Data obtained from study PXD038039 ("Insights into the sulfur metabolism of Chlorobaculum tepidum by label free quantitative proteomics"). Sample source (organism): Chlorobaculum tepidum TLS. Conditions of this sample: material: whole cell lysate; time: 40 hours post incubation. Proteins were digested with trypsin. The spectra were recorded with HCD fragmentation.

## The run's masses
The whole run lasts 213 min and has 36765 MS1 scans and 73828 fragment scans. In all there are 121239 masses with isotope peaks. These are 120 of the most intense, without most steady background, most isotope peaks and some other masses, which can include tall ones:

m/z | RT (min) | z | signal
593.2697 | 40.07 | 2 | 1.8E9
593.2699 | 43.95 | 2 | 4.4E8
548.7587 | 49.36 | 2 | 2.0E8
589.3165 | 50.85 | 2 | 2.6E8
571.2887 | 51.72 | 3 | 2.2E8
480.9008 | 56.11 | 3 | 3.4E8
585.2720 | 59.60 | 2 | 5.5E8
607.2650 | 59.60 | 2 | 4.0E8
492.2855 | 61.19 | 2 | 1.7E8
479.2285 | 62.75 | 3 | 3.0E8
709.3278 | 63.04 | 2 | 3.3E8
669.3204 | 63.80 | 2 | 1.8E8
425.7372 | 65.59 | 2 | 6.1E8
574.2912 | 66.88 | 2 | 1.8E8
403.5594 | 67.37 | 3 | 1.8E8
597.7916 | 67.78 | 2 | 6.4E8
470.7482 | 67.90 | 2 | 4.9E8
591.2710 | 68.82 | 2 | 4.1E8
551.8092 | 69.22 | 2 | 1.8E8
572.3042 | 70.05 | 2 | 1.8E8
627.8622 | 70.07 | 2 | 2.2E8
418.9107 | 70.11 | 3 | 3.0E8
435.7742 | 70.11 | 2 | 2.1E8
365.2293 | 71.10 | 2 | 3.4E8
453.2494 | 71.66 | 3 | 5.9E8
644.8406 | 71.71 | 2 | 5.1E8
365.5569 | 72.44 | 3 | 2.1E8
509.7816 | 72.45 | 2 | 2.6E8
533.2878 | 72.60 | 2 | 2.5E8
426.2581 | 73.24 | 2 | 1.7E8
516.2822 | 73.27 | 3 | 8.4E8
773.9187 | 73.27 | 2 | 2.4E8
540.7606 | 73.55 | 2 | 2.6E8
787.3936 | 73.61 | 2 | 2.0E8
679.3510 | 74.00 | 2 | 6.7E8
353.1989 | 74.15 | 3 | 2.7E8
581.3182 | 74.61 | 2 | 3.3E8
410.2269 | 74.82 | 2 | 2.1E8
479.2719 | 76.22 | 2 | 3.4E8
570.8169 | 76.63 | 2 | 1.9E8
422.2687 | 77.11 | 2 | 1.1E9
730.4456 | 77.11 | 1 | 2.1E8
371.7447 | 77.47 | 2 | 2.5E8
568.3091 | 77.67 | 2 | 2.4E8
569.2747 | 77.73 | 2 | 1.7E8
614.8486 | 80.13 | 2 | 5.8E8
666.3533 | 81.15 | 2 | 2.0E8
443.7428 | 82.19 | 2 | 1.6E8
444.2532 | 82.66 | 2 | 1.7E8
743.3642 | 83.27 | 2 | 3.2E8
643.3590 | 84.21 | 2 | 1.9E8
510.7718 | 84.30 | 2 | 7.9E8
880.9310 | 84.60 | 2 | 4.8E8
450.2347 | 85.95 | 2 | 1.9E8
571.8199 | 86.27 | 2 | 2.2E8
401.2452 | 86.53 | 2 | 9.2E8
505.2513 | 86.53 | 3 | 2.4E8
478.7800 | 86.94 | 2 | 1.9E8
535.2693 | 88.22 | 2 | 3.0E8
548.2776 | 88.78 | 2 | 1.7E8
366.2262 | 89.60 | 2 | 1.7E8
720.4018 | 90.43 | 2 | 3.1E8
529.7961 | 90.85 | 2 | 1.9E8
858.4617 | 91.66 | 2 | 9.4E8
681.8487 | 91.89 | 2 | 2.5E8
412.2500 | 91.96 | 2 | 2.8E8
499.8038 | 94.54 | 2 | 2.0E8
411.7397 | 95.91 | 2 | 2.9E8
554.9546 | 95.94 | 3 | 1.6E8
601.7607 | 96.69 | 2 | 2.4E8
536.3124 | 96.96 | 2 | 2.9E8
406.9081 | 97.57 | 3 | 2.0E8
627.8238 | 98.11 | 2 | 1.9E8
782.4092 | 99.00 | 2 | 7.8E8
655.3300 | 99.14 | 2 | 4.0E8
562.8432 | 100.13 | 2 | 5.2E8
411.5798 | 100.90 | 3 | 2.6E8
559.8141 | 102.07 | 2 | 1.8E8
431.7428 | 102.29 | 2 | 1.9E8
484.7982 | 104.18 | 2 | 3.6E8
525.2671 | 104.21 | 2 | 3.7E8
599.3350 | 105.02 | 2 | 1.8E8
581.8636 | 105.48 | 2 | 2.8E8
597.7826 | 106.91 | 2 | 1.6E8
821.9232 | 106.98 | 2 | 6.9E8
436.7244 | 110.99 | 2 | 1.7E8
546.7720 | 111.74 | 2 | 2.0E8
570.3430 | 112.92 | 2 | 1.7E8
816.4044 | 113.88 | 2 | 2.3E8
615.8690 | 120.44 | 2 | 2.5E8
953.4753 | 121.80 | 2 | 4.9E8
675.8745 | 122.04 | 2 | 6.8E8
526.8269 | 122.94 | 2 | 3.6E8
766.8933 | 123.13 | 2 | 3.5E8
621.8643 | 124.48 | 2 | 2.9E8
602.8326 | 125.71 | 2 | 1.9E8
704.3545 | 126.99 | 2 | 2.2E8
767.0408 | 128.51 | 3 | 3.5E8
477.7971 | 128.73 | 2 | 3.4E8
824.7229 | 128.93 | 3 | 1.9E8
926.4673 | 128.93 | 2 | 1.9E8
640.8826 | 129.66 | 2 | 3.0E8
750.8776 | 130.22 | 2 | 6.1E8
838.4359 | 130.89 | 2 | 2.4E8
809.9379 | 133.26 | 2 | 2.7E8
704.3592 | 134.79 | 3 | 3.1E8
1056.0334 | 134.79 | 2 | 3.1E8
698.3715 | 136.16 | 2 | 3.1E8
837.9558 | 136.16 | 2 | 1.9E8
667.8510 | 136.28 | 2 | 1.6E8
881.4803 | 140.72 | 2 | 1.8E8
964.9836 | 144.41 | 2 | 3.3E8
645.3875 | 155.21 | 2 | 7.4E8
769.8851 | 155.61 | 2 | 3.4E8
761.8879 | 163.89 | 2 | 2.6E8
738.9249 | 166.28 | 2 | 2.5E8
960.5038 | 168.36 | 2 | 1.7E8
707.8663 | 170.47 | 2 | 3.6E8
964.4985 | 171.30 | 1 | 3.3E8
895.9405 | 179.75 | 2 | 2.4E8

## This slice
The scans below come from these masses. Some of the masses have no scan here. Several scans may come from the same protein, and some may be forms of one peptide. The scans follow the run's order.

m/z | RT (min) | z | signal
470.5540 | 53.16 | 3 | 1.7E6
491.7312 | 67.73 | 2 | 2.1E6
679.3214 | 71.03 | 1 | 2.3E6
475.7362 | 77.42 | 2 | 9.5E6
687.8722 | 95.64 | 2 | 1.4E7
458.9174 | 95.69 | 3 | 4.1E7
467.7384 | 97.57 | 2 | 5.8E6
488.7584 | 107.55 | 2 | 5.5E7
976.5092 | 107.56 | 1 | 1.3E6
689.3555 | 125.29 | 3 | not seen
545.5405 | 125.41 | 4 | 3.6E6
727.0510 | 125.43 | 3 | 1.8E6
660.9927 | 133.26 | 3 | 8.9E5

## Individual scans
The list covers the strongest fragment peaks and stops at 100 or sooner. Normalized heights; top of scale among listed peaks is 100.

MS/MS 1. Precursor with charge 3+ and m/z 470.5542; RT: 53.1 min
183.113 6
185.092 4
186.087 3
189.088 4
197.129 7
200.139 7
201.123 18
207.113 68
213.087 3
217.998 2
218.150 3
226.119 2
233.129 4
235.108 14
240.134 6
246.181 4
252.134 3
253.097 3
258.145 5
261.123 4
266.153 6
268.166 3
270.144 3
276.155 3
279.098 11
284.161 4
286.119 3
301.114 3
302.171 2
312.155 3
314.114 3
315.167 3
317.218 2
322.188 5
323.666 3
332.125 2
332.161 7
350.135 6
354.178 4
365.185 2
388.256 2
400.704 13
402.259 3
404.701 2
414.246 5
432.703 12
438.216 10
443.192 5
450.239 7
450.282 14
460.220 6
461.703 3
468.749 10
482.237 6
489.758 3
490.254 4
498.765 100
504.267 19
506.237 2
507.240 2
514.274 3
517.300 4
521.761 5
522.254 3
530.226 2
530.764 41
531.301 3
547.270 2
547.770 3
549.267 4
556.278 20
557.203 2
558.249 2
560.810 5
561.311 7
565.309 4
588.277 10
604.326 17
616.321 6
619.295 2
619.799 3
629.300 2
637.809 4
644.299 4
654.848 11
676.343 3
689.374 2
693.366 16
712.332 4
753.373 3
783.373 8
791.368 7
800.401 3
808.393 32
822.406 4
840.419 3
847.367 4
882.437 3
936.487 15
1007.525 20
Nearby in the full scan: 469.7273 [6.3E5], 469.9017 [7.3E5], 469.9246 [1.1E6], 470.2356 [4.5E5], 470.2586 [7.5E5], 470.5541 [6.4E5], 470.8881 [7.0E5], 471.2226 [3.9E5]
Suggested sequence: AYDPVAM(+15.99)DEARR (prob. 0.99)
Marked peaks: y3+ (402.259), y4+ (531.301), y4++ (266.153), y5++ (323.666), y7++ (432.703), y8++ (482.237), y9++ (530.764), y9+++ (354.178), y10++ (588.277), b2+ (235.108), b3+ (350.135), y4-NH3+ (514.274), y5-NH3+ (629.300), y7-CH4SO+ (800.401), y7-NH3+ (847.367), y7-CH4SO++ (400.704), y8-CH4SO++ (450.239), y9-CH4SO++ (498.765), y9-H2O++ (521.761), y9-NH3++ (522.254), y10-CH4SO++ (556.278), b3-H2O+ (332.125), a2+ (207.113), internal PVA (268.166), internal DPV (312.155), internal PVAM(+15.99)D (530.226)

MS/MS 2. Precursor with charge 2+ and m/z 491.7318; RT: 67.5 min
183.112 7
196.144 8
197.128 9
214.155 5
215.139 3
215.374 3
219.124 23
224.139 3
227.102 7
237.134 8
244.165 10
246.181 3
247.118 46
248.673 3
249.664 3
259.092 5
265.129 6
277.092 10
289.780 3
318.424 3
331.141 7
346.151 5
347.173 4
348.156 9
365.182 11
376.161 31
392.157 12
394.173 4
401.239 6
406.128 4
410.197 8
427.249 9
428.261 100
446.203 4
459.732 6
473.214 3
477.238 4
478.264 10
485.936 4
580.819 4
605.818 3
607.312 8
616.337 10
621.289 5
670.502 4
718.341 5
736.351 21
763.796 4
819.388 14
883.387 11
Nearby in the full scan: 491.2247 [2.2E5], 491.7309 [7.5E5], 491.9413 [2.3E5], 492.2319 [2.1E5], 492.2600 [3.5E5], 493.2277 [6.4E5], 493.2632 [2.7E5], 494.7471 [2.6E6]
Suggested sequence: VM(+15.99)EELW(+31.99)K (prob. 0.90)
Marked peaks: y2+ (365.182), y3+ (478.264), y4+ (607.312), y5+ (736.351), y6+ (883.387), y2-H2O+ (347.173), y5-H2O+ (718.341), y6-CH4SO+ (819.388), b2-CH4SO+ (183.112), a3+ (348.156), p-CH4SO++ (459.732)

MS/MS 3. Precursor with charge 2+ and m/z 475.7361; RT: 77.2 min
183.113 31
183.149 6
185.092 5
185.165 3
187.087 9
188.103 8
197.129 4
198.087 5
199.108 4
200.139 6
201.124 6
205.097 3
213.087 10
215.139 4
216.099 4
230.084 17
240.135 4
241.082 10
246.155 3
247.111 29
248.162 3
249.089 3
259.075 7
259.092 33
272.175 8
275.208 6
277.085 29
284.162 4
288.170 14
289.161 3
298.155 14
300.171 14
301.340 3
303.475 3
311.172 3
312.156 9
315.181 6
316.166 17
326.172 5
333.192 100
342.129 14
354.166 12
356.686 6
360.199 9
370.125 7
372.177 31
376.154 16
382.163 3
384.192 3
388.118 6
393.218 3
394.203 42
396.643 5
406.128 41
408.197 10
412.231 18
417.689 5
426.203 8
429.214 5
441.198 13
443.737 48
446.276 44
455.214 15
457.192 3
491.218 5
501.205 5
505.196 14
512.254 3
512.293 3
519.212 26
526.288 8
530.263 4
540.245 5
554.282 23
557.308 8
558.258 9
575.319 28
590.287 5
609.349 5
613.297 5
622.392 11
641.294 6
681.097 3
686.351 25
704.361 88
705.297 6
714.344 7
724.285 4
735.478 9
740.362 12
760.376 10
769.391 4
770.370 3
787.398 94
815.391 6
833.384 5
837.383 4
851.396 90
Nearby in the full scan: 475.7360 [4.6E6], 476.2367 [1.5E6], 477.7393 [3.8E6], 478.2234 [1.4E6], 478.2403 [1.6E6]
Compared with scan 2, the neutral mass is about 31.99 Da lighter. Moved by the same mass: scan 2's y2+ to 333.192, y3+ to 446.276, y4+ to 575.319, y5+ to 704.361, y6+ to 851.396.
Suggested sequence: VM(+15.99)EELWK (prob. 0.99)
Marked peaks: y2+ (333.192), y3+ (446.276), y4+ (575.319), y5+ (704.361), y6+ (851.396), y6++ (426.203), b2+ (247.111), b3+ (376.154), b4+ (505.196), y2-H2O+ (315.181), y2-NH3+ (316.166), y4-H2O+ (557.308), y5-H2O+ (686.351), y6-CH4SO+ (787.398), y6-H2O+ (833.384), y6-CH4SO++ (394.203), y6-NH3++ (417.689), b2-CH4SO+ (183.113), b3-CH4SO+ (312.156), b4-CH4SO+ (441.198), b5-CH4SO+ (554.282), b6-CH4SO+ (740.362), p-CH4SO++ (443.737), internal EEL-H2O (354.166), internal EEL (372.177), internal M(+15.99)EE-H2O (388.118), internal M(+15.99)EE (406.128), internal ELW (429.214), internal M(+15.99)EEL (519.212), internal EELW (558.258)

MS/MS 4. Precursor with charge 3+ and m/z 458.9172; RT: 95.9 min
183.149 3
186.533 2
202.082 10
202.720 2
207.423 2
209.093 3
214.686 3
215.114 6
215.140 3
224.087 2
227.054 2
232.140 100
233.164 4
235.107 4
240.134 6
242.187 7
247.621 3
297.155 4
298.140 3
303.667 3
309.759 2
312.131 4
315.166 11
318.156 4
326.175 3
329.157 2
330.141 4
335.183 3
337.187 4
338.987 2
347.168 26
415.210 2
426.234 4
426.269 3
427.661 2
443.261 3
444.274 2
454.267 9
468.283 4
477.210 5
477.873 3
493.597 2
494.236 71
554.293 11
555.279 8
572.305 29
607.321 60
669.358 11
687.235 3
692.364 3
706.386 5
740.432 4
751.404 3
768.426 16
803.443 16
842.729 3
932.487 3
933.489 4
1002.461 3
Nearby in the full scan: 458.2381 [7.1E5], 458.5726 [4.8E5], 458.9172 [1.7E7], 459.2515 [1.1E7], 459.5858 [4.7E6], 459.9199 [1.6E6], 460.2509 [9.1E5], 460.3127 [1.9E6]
Suggested sequence: NSLKEPVIFDGR (prob. 0.99)
Marked peaks: y2+ (232.140), y3+ (347.168), y4+ (494.236), y4++ (247.621), y5+ (607.321), y6+ (706.386), y7+ (803.443), y8+ (932.487), b2+ (202.082), b3+ (315.166), b4+ (443.261), b5+ (572.305), b6+ (669.358), b6++ (335.183), b7+ (768.426), y2-NH3+ (215.114), y3-H2O+ (329.157), y3-NH3+ (330.141), y4-NH3+ (477.210), b3-H2O+ (297.155), b3-NH3+ (298.140), b4-NH3+ (426.234), b5-H2O+ (554.293), b5-NH3+ (555.279), b6-H2O++ (326.175), b7-NH3+ (751.404), a7+ (740.432), internal LK (242.187), internal KEPV (454.267), internal LKEP (468.283), y8+ M+1 (933.489)

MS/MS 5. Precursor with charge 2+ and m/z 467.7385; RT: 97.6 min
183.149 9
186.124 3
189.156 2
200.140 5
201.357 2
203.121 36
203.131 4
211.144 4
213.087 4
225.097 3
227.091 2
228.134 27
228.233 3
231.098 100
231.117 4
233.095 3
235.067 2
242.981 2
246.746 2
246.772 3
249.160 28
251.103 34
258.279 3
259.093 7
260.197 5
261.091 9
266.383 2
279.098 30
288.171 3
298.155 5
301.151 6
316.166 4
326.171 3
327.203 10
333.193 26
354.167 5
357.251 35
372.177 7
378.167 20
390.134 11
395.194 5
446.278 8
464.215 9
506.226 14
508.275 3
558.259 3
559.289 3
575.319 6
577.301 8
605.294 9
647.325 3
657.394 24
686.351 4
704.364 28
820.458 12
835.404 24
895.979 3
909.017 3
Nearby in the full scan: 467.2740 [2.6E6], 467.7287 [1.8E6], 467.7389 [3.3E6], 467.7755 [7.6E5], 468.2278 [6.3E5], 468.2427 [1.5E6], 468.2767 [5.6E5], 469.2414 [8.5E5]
Compared with scan 3, this peptide measures about 16.00 Da lighter. The peaks in common include that scan's y2+, y3+, y4+ and y5+. Moved by the same mass: scan 3's b2+ to 231.117, y6+ to 835.404.
Suggested sequence: VMEELWK (prob. 0.99)
Marked peaks: y2+ (333.193), y3+ (446.278), y4+ (575.319), y5+ (704.364), y6+ (835.404), b2+ (231.117), y2-NH3+ (316.166), y5-H2O+ (686.351), a2+ (203.121), internal EEL-H2O (354.167), internal EEL (372.177), internal MEE (390.134), internal EELW (558.259)

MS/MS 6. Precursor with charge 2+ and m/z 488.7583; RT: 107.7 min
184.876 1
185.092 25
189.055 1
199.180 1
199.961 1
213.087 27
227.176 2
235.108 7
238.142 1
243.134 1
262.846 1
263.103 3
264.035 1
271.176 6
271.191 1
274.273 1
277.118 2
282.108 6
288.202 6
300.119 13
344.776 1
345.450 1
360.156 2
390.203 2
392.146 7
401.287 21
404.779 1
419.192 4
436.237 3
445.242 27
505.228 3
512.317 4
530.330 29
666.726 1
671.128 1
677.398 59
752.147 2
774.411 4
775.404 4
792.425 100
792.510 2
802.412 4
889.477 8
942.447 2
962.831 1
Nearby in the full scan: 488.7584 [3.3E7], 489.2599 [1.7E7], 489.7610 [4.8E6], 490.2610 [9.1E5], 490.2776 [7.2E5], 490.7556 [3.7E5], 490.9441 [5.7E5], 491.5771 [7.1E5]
Suggested sequence: SPDFELIR (prob. 0.99)
Marked peaks: y2+ (288.202), y3+ (401.287), y4+ (530.330), y5+ (677.398), y6+ (792.425), y7+ (889.477), y7++ (445.242), b2+ (185.092), b3+ (300.119), y2-NH3+ (271.176), y4-H2O+ (512.317), y6-H2O+ (774.411), y6-NH3+ (775.404), y7-H2O++ (436.237), b3-H2O+ (282.108), internal LI-CO (199.180), internal PD (213.087), internal LI (227.176), internal DF-CO (235.108), internal EL (243.134), internal DF (263.103), internal FE (277.118), internal PDF (360.156), internal FEL (390.203), internal DFE (392.146), internal DFEL (505.228)

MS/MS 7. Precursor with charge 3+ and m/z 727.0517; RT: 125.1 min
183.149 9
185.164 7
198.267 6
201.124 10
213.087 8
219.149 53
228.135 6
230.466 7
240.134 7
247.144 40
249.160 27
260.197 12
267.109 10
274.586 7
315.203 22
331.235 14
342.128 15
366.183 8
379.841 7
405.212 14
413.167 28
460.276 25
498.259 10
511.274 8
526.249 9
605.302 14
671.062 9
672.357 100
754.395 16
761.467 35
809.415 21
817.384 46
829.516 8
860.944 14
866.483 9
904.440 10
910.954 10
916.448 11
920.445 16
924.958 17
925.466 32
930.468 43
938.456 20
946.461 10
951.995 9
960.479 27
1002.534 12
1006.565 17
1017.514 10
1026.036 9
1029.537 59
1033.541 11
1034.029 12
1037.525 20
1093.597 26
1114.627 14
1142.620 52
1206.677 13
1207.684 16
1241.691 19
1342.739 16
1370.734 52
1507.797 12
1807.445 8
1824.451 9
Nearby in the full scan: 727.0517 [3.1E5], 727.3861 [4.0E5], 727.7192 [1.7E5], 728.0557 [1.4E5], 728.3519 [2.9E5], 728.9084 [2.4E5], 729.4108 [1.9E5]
Suggested sequence: IYGDRPDLVLVEHPDEALK (prob. 0.99)
Marked peaks: y2+ (260.197), y3+ (331.235), y4+ (460.276), y6+ (672.357), y7+ (809.415), y7++ (405.212), y8+ (938.456), y9+ (1037.525), y17++ (951.995), y18++ (1033.541), b5+ (605.302), b7+ (817.384), b8+ (930.468), b9+ (1029.537), b10+ (1142.620), b11+ (1241.691), b12+ (1370.734), b13+ (1507.797), b13++ (754.395), b16++ (924.958), b17++ (960.479), y8-H2O+ (920.445), b16-NH3++ (916.448), a2+ (249.160), a10+ (1114.627), a12+ (1342.739), internal PD (213.087), internal EH (267.109), internal PDE (342.128), internal PDEA (413.167), internal PDEAL (526.249), b16++ M+1 (925.466)

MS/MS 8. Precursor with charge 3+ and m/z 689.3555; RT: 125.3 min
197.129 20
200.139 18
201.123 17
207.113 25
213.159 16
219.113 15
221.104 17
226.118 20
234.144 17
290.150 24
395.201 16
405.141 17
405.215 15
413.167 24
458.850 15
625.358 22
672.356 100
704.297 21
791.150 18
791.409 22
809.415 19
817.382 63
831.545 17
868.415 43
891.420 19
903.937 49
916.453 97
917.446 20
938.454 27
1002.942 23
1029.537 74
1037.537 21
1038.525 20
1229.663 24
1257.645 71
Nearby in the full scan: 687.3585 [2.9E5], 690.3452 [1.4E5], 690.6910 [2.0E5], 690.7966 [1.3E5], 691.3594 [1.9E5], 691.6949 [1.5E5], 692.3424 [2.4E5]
Against scan 7, the neutral mass is about 113.09 Da lighter. Recurring here: scan 7's y6+, y7+, y7++, y8+ and y9+. Shifted by that mass: that scan's b7+ to 704.297 (b6+ here), b8+ to 817.382 (b7+ here), b9+ to 916.453 (b8+ here), b10+ to 1029.537 (b9+ here), b12+ to 1257.645 (b11+ here).
Suggested sequence: YGDRPDLVLVEHPDEALK (prob. 0.99)
Marked peaks: y6+ (672.356), y7+ (809.415), y7++ (405.215), y8+ (938.454), y9+ (1037.537), b6+ (704.297), b7+ (817.382), b8+ (916.453), b9+ (1029.537), b11+ (1257.645), b15++ (868.415), b16++ (903.937), y7-H2O+ (791.409), internal LV (213.159), internal PDEA (413.167)

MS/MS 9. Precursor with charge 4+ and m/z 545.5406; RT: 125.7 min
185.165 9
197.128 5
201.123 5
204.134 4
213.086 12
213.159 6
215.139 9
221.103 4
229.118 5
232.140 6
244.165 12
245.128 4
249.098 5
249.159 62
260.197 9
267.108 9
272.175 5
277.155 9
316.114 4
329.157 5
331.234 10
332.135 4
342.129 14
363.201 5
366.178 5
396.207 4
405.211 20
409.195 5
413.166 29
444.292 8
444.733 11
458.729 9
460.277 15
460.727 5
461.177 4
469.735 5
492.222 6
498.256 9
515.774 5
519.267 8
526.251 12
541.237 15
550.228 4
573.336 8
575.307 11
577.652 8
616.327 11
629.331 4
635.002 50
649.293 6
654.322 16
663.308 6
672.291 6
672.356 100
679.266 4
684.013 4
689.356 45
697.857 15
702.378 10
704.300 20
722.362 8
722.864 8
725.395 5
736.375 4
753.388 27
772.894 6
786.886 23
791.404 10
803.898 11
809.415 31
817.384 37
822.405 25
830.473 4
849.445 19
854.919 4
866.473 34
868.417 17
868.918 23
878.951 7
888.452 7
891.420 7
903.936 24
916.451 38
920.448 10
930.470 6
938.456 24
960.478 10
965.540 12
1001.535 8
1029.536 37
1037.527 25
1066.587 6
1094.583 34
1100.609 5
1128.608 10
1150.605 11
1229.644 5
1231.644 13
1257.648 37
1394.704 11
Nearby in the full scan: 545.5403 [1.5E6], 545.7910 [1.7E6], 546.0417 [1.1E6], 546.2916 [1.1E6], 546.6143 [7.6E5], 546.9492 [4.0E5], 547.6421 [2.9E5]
The same neutral mass as scan 7, in a different charge state. Shared peaks include that scan's y2+, y3+, y4+, y6+, y7+, y7++, y8+ and y9+.
Suggested sequence: IYGDRPDLVLVEHPDEALK (prob. 0.99)
Marked peaks: y2+ (260.197), y3+ (331.234), y4+ (460.277), y5+ (575.307), y6+ (672.356), y7+ (809.415), y7++ (405.211), y8+ (938.456), y8++ (469.735), y9+ (1037.527), y9++ (519.267), y10+ (1150.605), y15+++ (577.652), y17+++ (635.002), y18+++ (689.356), b2+ (277.155), b7+ (817.384), b7++ (409.195), b8+ (930.470), b9+ (1029.536), b17++ (960.478), y7-H2O+ (791.404), y7-H2O++ (396.207), y8-H2O+ (920.448), y8-H2O++ (460.727), b16-NH3++ (916.451), a2+ (249.159), a9+ (1001.535), internal LV-CO (185.165), internal DL-CO (201.123), internal PD (213.086), internal LV (213.159), internal DL (229.118), internal EH-H2O (249.098), internal EH (267.108), internal DEA (316.114), internal GDR (329.157), internal PDE (342.129), internal VEH (366.178), internal PDEA (413.166), internal YGDR (492.222), internal PDEAL (526.251)

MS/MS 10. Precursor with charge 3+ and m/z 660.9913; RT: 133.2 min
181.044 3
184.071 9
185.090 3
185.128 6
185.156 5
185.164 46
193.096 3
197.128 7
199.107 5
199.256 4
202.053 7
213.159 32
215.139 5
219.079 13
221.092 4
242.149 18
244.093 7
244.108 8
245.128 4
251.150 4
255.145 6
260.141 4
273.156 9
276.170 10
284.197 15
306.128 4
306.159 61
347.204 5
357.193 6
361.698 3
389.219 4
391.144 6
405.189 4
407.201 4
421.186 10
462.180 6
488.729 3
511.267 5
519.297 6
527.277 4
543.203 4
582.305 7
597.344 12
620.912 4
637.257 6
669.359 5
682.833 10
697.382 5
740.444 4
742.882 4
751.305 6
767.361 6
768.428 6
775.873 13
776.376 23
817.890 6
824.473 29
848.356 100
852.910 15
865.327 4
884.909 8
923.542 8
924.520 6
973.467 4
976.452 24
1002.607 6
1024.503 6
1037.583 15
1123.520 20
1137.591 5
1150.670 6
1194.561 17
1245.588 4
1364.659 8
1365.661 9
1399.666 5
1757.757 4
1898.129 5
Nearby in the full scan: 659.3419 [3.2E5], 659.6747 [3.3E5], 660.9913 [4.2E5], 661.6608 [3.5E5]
Suggested sequence: VIAM(+15.99)WGLAFKPNTDDMR (prob. 0.99)
Marked peaks: y2+ (306.159), y3+ (421.186), y5+ (637.257), y6+ (751.305), y7+ (848.356), y8+ (976.452), y8++ (488.729), y9+ (1123.520), y10+ (1194.561), y12+ (1364.659), y12++ (682.833), y13++ (775.873), y15++ (884.909), b2+ (213.159), b3+ (284.197), y13-NH3++ (767.361), y15-CH4SO++ (852.910), a2+ (185.164), internal IA (185.128), internal AM(+15.99) (219.079), internal GLA (242.149), internal WG (244.108), internal FK (276.170), internal WGL (357.193), internal GLAF (389.219), internal M(+15.99)WG (391.144), internal AM(+15.99)WG (462.180), internal PNTDD (543.203), y13++ M+1 (776.376), y12+ M+1 (1365.661)
Probable second peptide in the scan: GSGVTWDQLNVGAVHLTAR (3+), giving y3+ (347.204), y5+ (597.344), y8+ (824.473), y9+ (923.542), y10+ (1037.583), y11+ (1150.670)

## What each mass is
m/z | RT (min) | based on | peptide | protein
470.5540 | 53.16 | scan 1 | AYDPVAM(+15.99)DEARR | UDP-glucose 6-dehydrogenase (Q8KD77)
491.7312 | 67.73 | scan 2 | VM(+15.99)EELW(+31.99)K | UDP-glucose 6-dehydrogenase (Q8KD77)
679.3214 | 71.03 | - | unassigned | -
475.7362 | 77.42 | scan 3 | VM(+15.99)EELWK | UDP-glucose 6-dehydrogenase (Q8KD77)
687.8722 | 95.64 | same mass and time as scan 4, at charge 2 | NSLKEPVIFDGR | UDP-glucose 6-dehydrogenase (Q8KD77)
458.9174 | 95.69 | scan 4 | NSLKEPVIFDGR | UDP-glucose 6-dehydrogenase (Q8KD77)
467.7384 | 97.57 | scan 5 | VMEELWK | UDP-glucose 6-dehydrogenase (Q8KD77)
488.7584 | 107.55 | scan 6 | SPDFELIR | UDP-glucose 6-dehydrogenase (Q8KD77)
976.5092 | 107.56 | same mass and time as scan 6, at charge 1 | SPDFELIR | UDP-glucose 6-dehydrogenase (Q8KD77)
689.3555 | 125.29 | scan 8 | YGDRPDLVLVEHPDEALK | UDP-glucose 6-dehydrogenase (Q8KD77)
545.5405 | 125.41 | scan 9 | IYGDRPDLVLVEHPDEALK | UDP-glucose 6-dehydrogenase (Q8KD77)
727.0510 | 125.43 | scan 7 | IYGDRPDLVLVEHPDEALK | UDP-glucose 6-dehydrogenase (Q8KD77)
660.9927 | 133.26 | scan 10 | VIAM(+15.99)WGLAFKPNTDDMR | UDP-glucose 6-dehydrogenase (Q8KD77)

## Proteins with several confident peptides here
- Scans 1, 2, 3, 4, 5, 6, 7, 8, 9 and 10: 7 peptides of UDP-glucose 6-dehydrogenase (CT1177, Q8KD77). These scans cover residues 318-334, 341-347, 354-384 and 400-419 of its 445 residues.